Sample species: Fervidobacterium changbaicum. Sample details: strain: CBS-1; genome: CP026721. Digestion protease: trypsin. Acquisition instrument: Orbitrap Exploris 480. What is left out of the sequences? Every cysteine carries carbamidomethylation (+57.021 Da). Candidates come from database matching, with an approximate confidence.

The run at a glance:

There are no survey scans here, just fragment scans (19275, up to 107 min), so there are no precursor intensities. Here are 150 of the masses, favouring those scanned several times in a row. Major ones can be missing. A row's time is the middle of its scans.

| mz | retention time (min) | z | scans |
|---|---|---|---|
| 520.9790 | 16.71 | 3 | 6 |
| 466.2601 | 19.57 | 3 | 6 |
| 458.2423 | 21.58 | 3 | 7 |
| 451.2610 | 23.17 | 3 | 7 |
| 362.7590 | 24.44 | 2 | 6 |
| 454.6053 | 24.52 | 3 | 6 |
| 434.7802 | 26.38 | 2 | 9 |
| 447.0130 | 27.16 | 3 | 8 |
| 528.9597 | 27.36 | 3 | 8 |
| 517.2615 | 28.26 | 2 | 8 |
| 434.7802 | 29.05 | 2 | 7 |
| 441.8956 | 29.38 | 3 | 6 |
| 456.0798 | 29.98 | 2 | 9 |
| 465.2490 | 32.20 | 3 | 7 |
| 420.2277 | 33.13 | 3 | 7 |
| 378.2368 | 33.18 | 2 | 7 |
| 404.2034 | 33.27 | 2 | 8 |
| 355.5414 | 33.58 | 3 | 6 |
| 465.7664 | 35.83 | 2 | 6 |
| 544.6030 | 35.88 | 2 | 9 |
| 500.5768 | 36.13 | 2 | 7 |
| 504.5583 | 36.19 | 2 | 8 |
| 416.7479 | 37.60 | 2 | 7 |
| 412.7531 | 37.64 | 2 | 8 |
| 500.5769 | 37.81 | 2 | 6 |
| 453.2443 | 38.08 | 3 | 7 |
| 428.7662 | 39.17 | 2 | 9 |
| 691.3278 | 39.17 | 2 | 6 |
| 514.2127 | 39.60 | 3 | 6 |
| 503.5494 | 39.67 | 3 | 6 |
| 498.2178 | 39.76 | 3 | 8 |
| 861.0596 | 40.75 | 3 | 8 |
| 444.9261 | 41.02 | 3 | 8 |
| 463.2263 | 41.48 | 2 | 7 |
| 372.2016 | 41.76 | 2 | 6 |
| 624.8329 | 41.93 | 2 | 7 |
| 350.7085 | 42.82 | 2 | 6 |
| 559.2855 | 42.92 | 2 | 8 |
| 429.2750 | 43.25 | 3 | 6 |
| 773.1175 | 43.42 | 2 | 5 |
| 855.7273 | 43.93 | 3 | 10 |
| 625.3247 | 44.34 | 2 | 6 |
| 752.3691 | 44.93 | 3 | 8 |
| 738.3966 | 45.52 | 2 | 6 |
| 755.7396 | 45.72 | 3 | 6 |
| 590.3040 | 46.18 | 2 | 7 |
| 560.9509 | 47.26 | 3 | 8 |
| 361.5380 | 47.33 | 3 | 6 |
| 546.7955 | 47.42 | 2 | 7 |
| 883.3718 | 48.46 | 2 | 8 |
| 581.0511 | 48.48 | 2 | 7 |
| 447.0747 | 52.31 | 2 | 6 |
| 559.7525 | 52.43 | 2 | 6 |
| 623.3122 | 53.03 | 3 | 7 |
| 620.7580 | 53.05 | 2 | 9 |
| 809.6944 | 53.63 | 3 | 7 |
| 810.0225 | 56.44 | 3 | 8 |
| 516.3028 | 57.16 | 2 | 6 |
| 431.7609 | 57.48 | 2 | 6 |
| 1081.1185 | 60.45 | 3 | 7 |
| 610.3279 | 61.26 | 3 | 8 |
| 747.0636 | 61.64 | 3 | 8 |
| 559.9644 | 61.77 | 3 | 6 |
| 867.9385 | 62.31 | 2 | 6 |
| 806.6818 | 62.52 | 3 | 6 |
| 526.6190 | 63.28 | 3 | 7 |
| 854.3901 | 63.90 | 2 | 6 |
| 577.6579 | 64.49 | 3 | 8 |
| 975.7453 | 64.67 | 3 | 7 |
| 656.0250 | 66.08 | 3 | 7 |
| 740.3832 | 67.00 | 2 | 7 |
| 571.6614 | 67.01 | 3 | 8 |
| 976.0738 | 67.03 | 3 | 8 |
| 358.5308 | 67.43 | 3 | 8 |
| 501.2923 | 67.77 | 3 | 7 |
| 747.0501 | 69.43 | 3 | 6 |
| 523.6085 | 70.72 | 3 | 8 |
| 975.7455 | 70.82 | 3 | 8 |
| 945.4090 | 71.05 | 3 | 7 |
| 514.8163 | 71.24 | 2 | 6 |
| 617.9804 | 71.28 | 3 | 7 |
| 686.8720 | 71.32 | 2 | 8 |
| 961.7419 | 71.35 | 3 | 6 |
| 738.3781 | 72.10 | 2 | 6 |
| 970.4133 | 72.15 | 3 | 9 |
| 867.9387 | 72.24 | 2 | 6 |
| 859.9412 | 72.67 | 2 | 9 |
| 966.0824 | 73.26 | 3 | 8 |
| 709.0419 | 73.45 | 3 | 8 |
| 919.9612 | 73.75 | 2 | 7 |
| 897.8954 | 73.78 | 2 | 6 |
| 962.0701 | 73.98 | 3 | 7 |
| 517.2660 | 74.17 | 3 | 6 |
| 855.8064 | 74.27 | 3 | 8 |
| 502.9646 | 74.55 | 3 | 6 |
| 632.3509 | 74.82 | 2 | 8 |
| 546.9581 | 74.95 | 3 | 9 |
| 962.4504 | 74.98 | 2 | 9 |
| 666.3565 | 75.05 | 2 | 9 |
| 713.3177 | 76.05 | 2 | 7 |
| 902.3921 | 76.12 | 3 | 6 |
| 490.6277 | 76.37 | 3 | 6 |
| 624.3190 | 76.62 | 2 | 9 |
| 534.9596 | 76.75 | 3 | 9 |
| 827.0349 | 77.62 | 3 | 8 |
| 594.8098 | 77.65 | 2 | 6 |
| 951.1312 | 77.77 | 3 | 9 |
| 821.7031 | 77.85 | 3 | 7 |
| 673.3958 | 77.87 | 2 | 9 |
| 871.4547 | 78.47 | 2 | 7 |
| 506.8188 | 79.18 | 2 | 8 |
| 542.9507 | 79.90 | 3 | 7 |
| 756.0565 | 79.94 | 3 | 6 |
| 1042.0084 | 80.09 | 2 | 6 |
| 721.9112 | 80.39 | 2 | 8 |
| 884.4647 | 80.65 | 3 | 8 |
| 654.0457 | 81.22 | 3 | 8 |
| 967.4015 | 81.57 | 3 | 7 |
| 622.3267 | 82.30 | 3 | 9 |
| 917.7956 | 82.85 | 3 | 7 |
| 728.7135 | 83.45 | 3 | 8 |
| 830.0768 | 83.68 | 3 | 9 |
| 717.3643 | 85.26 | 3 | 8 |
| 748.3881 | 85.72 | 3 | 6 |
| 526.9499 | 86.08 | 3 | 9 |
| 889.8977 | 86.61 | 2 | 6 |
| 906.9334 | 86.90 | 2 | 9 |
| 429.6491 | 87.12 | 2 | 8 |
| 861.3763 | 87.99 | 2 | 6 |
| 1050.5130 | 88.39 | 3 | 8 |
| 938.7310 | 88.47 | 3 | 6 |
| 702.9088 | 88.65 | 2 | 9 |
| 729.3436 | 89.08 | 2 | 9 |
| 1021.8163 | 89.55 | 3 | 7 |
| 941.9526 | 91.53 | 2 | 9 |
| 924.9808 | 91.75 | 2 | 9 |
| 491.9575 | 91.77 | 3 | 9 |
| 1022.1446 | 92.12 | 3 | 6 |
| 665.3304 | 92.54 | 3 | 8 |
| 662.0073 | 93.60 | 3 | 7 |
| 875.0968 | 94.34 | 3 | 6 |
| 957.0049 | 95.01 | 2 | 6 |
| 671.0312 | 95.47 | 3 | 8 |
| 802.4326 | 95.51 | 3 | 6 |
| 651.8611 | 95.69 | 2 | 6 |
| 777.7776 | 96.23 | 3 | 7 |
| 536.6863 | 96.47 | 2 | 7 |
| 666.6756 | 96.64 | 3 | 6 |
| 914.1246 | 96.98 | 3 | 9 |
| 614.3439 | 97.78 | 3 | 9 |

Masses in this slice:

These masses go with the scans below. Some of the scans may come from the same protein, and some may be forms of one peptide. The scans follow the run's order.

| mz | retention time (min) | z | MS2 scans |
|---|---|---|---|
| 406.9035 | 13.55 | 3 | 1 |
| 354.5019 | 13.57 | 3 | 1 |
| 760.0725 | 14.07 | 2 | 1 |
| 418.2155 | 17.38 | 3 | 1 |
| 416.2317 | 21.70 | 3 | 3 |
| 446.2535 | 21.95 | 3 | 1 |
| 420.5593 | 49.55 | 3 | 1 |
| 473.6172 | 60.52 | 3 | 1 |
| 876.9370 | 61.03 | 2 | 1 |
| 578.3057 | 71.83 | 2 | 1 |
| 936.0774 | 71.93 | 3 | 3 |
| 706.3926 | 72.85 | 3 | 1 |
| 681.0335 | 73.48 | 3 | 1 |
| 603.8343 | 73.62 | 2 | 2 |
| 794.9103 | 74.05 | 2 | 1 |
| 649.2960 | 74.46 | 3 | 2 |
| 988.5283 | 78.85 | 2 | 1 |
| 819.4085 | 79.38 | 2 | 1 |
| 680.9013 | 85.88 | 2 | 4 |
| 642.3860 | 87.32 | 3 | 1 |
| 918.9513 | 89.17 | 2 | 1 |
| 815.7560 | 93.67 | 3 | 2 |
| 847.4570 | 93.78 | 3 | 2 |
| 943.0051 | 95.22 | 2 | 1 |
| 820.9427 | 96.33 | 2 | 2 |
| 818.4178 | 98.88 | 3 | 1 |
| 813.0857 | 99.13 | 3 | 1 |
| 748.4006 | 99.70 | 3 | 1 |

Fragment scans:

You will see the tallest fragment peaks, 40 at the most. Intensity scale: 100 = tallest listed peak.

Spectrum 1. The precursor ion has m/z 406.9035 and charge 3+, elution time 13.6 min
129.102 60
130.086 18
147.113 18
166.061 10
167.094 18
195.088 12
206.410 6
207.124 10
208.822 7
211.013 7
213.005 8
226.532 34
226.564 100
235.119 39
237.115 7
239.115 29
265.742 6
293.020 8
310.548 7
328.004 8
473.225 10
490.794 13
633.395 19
Marked peaks: y1+ +K 147.113, y6+ 633.395, y9++ +PHI 490.794, b2+ +TH 239.115, b4+ +PH 473.225, b4++ 237.115, y1-H2O+ 129.102, y1-NH3+ 130.086
Proposed peptides: {"THPHISTGLKK": 0.90}

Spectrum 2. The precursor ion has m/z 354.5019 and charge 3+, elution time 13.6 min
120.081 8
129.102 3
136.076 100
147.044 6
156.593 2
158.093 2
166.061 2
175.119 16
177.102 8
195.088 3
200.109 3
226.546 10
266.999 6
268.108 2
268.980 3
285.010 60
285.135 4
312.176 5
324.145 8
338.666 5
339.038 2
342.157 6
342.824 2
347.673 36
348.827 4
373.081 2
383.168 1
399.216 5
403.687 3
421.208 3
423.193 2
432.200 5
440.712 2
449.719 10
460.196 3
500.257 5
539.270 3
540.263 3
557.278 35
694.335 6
Marked peaks: y1+ +R 175.119, y2+ +H 312.176, y2++ 156.593, y3++ +S 200.109, y4+ +T 500.257, y5+ +G 557.278, y6+ +H 694.335, y6++ 347.673, y7++ +F 421.208, y8++ +G 449.719, y1-NH3+ 158.093, y5-H2O+ 539.270, y6-H2O++ 338.666, y8-H2O++ 440.712, prec-NH3+++ 348.827, int(HG) 195.088, int(FH) 285.135, int(GFH) 342.157, int(HGTS) 383.168, immonium F 120.081, immonium Y 136.076
Proposed peptides: {"YGFHGTSHR": 0.99}

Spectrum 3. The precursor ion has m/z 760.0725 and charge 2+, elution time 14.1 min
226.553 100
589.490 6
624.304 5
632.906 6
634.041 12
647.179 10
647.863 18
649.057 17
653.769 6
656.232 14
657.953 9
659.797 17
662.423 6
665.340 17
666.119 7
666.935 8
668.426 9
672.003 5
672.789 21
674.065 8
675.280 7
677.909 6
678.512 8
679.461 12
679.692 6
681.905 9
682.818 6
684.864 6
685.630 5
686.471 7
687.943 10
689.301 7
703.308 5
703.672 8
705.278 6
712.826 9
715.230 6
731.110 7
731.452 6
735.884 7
Marked peaks: none
Proposed peptides: none found

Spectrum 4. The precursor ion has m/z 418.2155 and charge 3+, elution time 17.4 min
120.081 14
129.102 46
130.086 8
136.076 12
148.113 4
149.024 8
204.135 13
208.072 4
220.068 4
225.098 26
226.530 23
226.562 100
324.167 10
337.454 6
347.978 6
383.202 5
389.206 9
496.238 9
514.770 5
Marked peaks: y2+ +GK 204.135, y4+ +YE 496.238, y9++ 514.770, y10+++ +H 389.206, b2+ +SH 225.098, b3+ +V 324.167, y1-H2O+ 129.102, y1-NH3+ 130.086, immonium F 120.081, immonium Y 136.076
Proposed peptides: {"SHVGTFKYEGK": 0.90}

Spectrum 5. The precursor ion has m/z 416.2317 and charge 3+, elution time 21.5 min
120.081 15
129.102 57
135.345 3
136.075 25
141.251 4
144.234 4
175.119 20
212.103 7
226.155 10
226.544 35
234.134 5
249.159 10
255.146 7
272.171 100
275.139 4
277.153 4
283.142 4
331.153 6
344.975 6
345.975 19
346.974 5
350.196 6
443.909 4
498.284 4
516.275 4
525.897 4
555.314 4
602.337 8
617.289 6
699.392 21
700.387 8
Marked peaks: y1+ +R 175.119, y4+ +WQI 602.337, y5+ +P 699.392, y5++ 350.196, y9++ 555.314, b3-H2O+ 331.153
Proposed peptides: {"HPNAKPWQIR": 0.90}

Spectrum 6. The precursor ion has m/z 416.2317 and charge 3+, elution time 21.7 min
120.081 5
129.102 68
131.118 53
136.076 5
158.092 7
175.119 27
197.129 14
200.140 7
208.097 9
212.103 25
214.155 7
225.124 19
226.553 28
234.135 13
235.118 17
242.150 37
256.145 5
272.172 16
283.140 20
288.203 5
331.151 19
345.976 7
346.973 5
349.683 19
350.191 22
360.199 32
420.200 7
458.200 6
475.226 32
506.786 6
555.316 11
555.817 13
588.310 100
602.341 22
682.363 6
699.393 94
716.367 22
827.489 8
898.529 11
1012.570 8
Same precursor as scan 5 and at about the same time. The peaks in common include scan 5's y1+, y4+, y5+ and y9++.
Marked peaks: y1+ +R 175.119, y2+ +I 288.203, y4+ +WQ 602.341, y5+ +P 699.393, y6+ +K 827.489, y7+ +A 898.529, y8+ +N 1012.570, y8++ 506.786, y9++ +P 555.316, b2+ +HP 235.118, b4+ +NA 420.200, y1-NH3+ 158.092, y5-NH3+ 682.363, b3-H2O+ 331.151, int(PNA) 283.140, y9++ isotope 555.817
Proposed peptides: {"HPNAKPWQIR": 0.99}

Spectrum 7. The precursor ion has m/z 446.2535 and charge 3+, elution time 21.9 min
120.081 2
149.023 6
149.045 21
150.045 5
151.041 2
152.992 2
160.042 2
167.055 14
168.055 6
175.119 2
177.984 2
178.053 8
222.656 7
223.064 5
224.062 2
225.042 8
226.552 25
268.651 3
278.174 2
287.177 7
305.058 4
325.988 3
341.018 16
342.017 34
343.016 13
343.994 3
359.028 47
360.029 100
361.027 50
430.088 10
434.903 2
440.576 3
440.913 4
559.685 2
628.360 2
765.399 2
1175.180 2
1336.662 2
Marked peaks: y1+ +R 175.119, y3++ +IR 222.656, y4++ +E 287.177, b4++ 268.651, y4-H2O++ 278.174, prec-NH3+++ 440.576, prec-NH3+++ isotope 440.913
Proposed peptides: {"HREIIDEIRR": 0.90}

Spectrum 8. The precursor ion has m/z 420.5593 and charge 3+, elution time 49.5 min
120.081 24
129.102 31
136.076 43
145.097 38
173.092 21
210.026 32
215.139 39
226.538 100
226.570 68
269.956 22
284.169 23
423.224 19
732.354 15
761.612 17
Marked peaks: y2+ +HK 284.169, y6+ 732.354, y7++ +L 423.224, b2+ +TA 173.092, y1-H2O+ 129.102, a2+ 145.097, immonium Y 136.076
Proposed peptides: {"TAEILGLDYHK": 0.90}

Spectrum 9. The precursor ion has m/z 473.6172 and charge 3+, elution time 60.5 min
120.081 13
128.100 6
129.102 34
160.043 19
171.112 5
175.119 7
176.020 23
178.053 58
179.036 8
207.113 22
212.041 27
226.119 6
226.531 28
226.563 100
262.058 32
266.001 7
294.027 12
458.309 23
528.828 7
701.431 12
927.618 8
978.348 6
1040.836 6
Marked peaks: y1+ +R 175.119, y4+ +GIL 458.309, y6+ +DK 701.431, y9++ +ELL 528.828, a2+ 207.113, immonium F 120.081
Proposed peptides: {"SFKELLDKGILR": 0.90}

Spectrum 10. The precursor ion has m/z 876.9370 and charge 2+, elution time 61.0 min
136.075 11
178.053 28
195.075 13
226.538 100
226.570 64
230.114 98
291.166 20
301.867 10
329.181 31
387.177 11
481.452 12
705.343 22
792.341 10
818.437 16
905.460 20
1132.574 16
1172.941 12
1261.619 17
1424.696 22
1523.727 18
Marked peaks: y3+ +SGK 291.166, y7+ 705.343, y8+ +I 818.437, y9+ +S 905.460, y11+ +NL 1132.574, y12+ +E 1261.619, y13+ +Y 1424.696, b2+ +TQ 230.114, b3+ +V 329.181, immonium Y 136.075
Proposed peptides: {"TQVYENLSIGEEVSGK": 0.99}

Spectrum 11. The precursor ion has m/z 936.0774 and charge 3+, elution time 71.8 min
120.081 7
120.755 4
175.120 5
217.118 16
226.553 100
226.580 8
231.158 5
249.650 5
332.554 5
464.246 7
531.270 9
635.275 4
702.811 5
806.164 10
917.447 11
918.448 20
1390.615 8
Marked peaks: none
Proposed peptides: not identified

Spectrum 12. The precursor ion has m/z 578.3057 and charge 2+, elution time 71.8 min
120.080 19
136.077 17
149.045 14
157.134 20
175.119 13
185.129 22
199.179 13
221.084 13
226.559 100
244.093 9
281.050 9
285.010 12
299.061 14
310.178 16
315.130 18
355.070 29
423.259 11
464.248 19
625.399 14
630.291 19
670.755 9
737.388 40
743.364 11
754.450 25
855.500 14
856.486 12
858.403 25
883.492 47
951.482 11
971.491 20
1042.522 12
Marked peaks: y1+ +R 175.119, y4+ +YEY 630.291, y6+ +DI 858.403, y7+ +L 971.491, y8+ +A 1042.522, b2+ +LA 185.129, a2+ 157.134, immonium Y 136.077
Proposed peptides: {"LALDIYEYR": 0.99}
Another precursor seems to contribute: LLRIEEELGDAAIYK (3+), giving y2+ 310.178, y3+ 423.259, y7+ 737.388, b6+ 754.450, b7+ 883.492

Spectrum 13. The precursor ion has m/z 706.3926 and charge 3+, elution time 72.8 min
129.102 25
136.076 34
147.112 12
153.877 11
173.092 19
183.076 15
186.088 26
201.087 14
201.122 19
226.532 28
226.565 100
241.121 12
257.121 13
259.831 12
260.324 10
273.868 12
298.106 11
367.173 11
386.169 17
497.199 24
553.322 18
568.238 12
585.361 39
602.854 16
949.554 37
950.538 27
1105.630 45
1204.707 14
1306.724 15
Marked peaks: y1+ +K 147.112, y5+ 585.361, y9+ 949.554, y11+ +GV 1105.630, y11++ 553.322, y12+ +V 1204.707, y12++ 602.854, b2+ +EA 201.087, b4+ +GQ 386.169, y1-H2O+ 129.102, y19-NH3++ 950.538, b2-H2O+ 183.076, b5-H2O+ 497.199, b6-H2O+ 568.238, a2+ 173.092, int(GQ) 186.088, int(TV) 201.122
Proposed peptides: {"EAGQEAIITVGVGGLHPEIVK": 0.90}

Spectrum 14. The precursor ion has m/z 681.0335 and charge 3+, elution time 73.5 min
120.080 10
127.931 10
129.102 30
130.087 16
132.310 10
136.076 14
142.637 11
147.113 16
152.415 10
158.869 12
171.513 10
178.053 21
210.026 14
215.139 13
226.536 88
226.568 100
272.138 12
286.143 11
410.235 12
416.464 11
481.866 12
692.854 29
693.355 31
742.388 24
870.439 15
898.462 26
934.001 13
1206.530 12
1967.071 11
Marked peaks: y1+ +K 147.113, b2+ +RD 272.138, b11++ 692.854, b12++ +V 742.388, b16++ 898.462, y1-H2O+ 129.102, y1-NH3+ 130.087, y17-H2O++ 934.001, immonium F 120.080, immonium Y 136.076, b11++ isotope 693.355
Proposed peptides: {"RDDRYVYVLGFVPSAGVK": 0.90}

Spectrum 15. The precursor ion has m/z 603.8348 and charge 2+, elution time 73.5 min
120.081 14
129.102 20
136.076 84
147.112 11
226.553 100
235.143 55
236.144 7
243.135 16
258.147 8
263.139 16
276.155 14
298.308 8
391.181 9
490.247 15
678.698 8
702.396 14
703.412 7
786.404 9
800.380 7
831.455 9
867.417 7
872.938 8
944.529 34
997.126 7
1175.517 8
Marked peaks: y1+ +K 147.112, y2+ +E 276.155, y3+ +D 391.181, y4+ +V 490.247, y6+ +LV 702.396, y7+ +E 831.455, y8+ +L 944.529, b2+ +YV 263.139, y1-H2O+ 129.102, y2-H2O+ 258.147, a2+ 235.143, int(LE) 243.135, immonium Y 136.076, a2+ isotope 236.144
Proposed peptides: {"YVLELVVDEK": 0.99}

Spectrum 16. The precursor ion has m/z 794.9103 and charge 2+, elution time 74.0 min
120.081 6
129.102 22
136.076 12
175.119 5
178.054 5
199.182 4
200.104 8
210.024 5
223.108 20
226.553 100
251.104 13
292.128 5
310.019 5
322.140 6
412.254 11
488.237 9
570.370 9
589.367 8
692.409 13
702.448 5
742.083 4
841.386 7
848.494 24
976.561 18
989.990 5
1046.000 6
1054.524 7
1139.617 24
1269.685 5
Marked peaks: y1+ +R 175.119, y6+ 692.409, y8+ +GV 848.494, y9+ +Q 976.561, y10+ +Y 1139.617, b2+ +SY 251.104, b3+ +A 322.140, a2+ 223.108, immonium F 120.081, immonium Y 136.076
Proposed peptides: {"SYAQYQGVFLASVR": 0.99}

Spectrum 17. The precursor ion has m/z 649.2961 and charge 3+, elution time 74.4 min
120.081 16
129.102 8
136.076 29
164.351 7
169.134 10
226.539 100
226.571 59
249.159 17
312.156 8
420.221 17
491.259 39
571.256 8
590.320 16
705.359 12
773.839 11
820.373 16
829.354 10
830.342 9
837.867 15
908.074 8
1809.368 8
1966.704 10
Marked peaks: none
Proposed peptides: no confident match

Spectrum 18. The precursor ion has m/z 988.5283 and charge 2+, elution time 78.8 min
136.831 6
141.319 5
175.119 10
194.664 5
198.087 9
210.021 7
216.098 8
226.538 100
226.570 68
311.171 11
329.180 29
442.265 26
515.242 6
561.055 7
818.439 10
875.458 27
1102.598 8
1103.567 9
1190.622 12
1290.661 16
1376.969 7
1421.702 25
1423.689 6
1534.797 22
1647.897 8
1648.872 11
Marked peaks: y1+ +R 175.119, y8+ 818.439, y9+ +G 875.458, y11+ +NI 1102.598, y13+ +TS 1290.661, y14+ +M 1421.702, y15+ +I 1534.797, y16+ +I 1647.897, b2+ +NT 216.098, b3+ +I 329.180, b4+ +I 442.265, b2-H2O+ 198.087, b3-H2O+ 311.171
Proposed peptides: {"NTIIIMTSNIGGSDIVATR": 0.99}

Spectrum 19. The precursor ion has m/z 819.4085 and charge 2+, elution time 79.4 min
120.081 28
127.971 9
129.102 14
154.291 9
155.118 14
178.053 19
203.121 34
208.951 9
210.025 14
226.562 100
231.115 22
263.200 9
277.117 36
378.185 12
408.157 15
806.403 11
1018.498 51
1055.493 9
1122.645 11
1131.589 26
Marked peaks: y10+ 1018.498, y11+ +I 1131.589, b2+ +VM 231.115, b3+ +F 378.185, y1-H2O+ 129.102, a2+ 203.121, int(MFE) 408.157, immonium F 120.081
Proposed peptides: {"VMFEIGGVDEETALK": 0.90}

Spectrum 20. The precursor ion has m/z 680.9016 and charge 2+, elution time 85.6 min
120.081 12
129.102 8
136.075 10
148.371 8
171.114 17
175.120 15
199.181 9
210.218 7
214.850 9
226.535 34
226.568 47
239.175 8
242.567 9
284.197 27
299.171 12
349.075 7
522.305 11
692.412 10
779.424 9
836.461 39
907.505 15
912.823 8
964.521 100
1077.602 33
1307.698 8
Marked peaks: y1+ +R 175.120, y4+ +FSI 522.305, y6+ +AV 692.412, y8+ +GS 836.461, y9+ +A 907.505, y10+ +G 964.521, y11+ +I 1077.602, b2+ +IG 171.114, b3+ +I 284.197, int(IGAG) 299.171, immonium F 120.081
Proposed peptides: {"IGIIGAGSAVFSIR": 0.99}

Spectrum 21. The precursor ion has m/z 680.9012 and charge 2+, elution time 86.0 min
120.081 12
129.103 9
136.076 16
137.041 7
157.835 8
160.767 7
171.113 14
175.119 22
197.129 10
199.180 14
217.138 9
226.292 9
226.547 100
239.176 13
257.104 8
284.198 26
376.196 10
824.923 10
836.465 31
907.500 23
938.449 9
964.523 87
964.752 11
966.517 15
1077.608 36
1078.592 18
The same precursor as scan 20 and at about the same time. Shared peaks include that scan's b2+, b3+, y1+, y8+, y9+, y10+ and y11+.
Marked peaks: y1+ +R 175.119, y8+ 836.465, y9+ +A 907.500, y10+ +G 964.523, y11+ +I 1077.608, b2+ +IG 171.113, b3+ +I 284.198, immonium F 120.081
Proposed peptides: {"IGIIGAGSAVFSIR": 0.90}

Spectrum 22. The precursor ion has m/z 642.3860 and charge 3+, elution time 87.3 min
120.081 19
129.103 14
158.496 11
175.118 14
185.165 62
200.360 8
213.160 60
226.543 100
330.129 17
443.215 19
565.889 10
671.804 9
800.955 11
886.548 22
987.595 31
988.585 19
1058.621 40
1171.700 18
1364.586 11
Marked peaks: y1+ +R 175.118, y9+ 886.548, y10+ +T 987.595, y11+ +A 1058.621, y12+ +L 1171.700, b2+ +VL 213.160, a2+ 185.165, int(VDD) 330.129, int(IVDD) 443.215
Proposed peptides: {"VLIVDDVLATGGTALALKR": 0.90}

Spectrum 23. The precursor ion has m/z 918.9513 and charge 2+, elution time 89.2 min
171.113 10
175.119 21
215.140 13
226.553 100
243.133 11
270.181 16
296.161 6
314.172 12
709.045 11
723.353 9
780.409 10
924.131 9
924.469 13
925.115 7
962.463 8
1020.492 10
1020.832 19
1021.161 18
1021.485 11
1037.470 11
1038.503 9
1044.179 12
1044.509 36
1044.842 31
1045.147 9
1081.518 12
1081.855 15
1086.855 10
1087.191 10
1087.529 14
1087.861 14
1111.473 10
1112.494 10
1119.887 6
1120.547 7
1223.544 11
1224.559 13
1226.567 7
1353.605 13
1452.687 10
Marked peaks: y5+ 723.353, y8+ +DAQ 1037.470, y9+ +W 1223.544, b2+ +LG 171.113
Proposed peptides: {"LGITTQWDAQWFNEK": 0.70}

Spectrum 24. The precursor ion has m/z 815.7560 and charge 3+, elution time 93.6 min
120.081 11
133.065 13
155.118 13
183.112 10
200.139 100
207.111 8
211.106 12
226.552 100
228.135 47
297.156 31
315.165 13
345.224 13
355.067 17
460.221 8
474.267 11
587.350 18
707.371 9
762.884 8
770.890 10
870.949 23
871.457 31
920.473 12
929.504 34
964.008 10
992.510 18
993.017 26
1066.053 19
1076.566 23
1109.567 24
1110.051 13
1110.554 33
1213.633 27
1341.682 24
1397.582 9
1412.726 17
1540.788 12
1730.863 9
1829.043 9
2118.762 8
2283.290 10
Marked peaks: y3+ +LGR 345.224, y4+ +E 474.267, y5+ +I 587.350, y9+ 929.504, y10+ +F 1076.566, y11+ +H 1213.633, y13+ +GA 1341.682, y14+ +A 1412.726, y15+ +Q 1540.788, y15++ 770.890, y17++ +SL 870.949, y18++ +V 920.473, y19++ +S 964.008, y20++ +G 992.510, y21++ +F 1066.053, y22++ +S 1109.567, b2+ +NL 228.135, b3+ +S 315.165, b2-NH3+ 211.106, b3-H2O+ 297.156, a2+ 200.139, immonium F 120.081, y17++ isotope 871.457, y20++ isotope 993.017
Proposed peptides: {"NLSFGSVSLQAGAHFGGIDIELGR": 0.99}

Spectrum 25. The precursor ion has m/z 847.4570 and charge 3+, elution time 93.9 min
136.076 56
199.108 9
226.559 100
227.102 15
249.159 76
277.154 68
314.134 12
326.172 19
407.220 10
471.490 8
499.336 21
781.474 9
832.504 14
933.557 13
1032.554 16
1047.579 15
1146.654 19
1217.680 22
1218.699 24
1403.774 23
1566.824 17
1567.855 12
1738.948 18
Marked peaks: y4+ 499.336, y7+ +GYL 832.504, y8+ +T 933.557, y9+ +N 1047.579, y10+ +V 1146.654, y11+ +A 1217.680, y12+ +W 1403.774, y13+ +Y 1566.824, y15+ +TA 1738.948, y18++ +PEV 1032.554, b2+ +YL 277.154, a2+ 249.159, int(PE-CO) 199.108, int(PE) 227.102, int(SPE) 314.134, int(PEV) 326.172, immonium Y 136.076
Proposed peptides: {"YLISPEVTAYWAVNTGYLPVRK": 0.99}

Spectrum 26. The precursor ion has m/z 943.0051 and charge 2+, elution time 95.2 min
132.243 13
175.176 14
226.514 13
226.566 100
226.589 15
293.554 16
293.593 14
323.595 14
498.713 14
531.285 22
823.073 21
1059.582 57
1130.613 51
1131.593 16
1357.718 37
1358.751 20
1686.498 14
Marked peaks: y5+ 531.285, y11+ 1059.582, y12+ +A 1130.613, y14+ +NL 1357.718
Proposed peptides: {"LEDGINLAGTLGSIGEIGR": 0.60}

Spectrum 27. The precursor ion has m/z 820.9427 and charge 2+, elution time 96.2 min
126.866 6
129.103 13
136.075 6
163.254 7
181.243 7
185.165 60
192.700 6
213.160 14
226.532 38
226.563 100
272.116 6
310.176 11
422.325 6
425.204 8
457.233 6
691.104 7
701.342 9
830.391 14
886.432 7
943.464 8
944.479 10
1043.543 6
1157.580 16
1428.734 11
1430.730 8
Marked peaks: y2+ +YK 310.176, y3+ +D 425.204, y5+ +YI 701.342, y6+ +E 830.391, y7+ +I 943.464, y9+ +DV 1157.580, y12+ +GTL 1428.734, b2+ +VI 213.160, y1-H2O+ 129.103, a2+ 185.165, int(DVIE) 457.233, immonium Y 136.075
Proposed peptides: {"VIGTLDVIEYIDYK": 0.99}

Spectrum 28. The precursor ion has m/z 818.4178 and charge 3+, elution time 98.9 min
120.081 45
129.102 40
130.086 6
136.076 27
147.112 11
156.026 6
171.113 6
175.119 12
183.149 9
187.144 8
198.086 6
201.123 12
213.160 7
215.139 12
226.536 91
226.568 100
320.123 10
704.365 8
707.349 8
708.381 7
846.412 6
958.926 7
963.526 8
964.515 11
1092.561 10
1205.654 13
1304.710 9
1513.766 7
Marked peaks: y1+ +R 175.119, y8+ 963.526, y9+ +E 1092.561, y10+ +L 1205.654, y11+ +V 1304.710, b3+ +DGF 320.123, immonium F 120.081
Proposed peptides: {"DGFVM(+15.99)GEGAGVLVLEAEEFAIKR": 0.90}

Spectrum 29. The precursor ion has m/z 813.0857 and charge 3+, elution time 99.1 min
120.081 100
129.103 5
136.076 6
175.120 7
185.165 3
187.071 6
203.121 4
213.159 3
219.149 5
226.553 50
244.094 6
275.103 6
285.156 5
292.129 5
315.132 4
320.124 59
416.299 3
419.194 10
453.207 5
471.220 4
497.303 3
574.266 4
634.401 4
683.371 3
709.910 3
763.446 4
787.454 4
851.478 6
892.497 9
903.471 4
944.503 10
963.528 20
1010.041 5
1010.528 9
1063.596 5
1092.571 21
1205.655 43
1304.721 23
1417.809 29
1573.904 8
Relative to scan 28, the neutral mass is about 16.00 Da lighter. Recurring here: scan 28's b3+, y1+, y8+, y9+, y10+ and y11+.
Marked peaks: y1+ +R 175.120, y3+ +IK 416.299, y5+ +FA 634.401, y6+ +E 763.446, y7+ +E 892.497, y8+ +A 963.528, y9+ +E 1092.571, y10+ +L 1205.655, y11+ +V 1304.721, y12+ +L 1417.809, y14+ +GV 1573.904, y14++ 787.454, y16++ +GA 851.478, y18++ +GE 944.503, y19++ +M 1010.041, b3+ +DGF 320.124, b4+ +V 419.194, a3+ 292.129, int(VL-CO) 185.165, int(GE) 187.071, int(VL) 213.159, int(GEG) 244.094, int(GAGV) 285.156, int(GEGA) 315.132, immonium F 120.081
Proposed peptides: {"DGFVMGEGAGVLVLEAEEFAIKR": 0.99}

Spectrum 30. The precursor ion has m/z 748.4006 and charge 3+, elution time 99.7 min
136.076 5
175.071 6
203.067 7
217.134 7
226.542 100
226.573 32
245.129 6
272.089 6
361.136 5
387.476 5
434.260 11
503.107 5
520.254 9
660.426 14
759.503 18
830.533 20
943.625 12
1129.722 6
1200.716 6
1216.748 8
Marked peaks: y4+ 434.260, y6+ +IL 660.426, y7+ +V 759.503, y8+ +A 830.533, y9+ +L 943.625, y11+ +SV 1129.722, y12+ +S 1216.748, b2+ +SD 203.067, b4+ +SA 361.136, b3-H2O+ 272.089, a2+ 175.071, immonium Y 136.076
Proposed peptides: {"SDSALSYGM(+15.99)VSSVLAVILSISK": 0.90}

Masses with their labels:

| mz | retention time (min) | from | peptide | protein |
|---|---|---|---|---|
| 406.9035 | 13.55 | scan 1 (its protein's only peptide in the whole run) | THPHISTGLKK | lysA (rests on one peptide) |
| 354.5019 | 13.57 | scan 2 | YGFHGTSHR | ackA |
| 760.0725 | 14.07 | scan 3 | unlabelled | - |
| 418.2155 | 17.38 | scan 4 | SHVGTFKYEGK | - |
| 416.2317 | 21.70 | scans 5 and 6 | HPNAKPWQIR | - |
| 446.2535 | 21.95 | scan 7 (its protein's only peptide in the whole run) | HREIIDEIRR | glpX (rests on one peptide) |
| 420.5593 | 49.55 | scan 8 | TAEILGLDYHK | ackA |
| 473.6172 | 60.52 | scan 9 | SFKELLDKGILR | - |
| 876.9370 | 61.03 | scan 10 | TQVYENLSIGEEVSGK | - |
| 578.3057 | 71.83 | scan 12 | LALDIYEYR | ackA |
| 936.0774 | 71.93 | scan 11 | unlabelled | - |
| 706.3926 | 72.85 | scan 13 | EAGQEAIITVGVGGLHPEIVK | - |
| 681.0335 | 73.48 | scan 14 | RDDRYVYVLGFVPSAGVK | - |
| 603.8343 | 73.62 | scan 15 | YVLELVVDEK | ackA |
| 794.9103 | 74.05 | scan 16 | SYAQYQGVFLASVR | - |
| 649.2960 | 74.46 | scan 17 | unlabelled | - |
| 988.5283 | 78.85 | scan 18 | NTIIIMTSNIGGSDIVATR | - |
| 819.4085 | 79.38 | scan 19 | VMFEIGGVDEETALK | - |
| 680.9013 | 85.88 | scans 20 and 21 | IGIIGAGSAVFSIR | - |
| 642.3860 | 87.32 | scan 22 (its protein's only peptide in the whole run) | VLIVDDVLATGGTALALKR | apt (rests on one peptide) |
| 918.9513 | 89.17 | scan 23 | LGITTQWDAQWFNEK (uncertain) | - |
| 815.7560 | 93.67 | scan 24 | NLSFGSVSLQAGAHFGGIDIELGR | - |
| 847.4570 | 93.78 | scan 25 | YLISPEVTAYWAVNTGYLPVRK | - |
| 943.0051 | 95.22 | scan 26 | LEDGINLAGTLGSIGEIGR (uncertain) | - |
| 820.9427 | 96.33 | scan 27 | VIGTLDVIEYIDYK | - |
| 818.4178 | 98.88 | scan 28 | DGFVM(+15.99)GEGAGVLVLEAEEFAIKR | - |
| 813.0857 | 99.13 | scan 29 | DGFVMGEGAGVLVLEAEEFAIKR | - |
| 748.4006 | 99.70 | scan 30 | SDSALSYGM(+15.99)VSSVLAVILSISK | - |

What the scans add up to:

- Scans 2, 8, 12 and 15: 4 peptides of Acetate kinase (ackA, A0ABX5QPL8). These scans cover residues 65-74, 176-184, 190-200 and 300-308 of its 406 residues.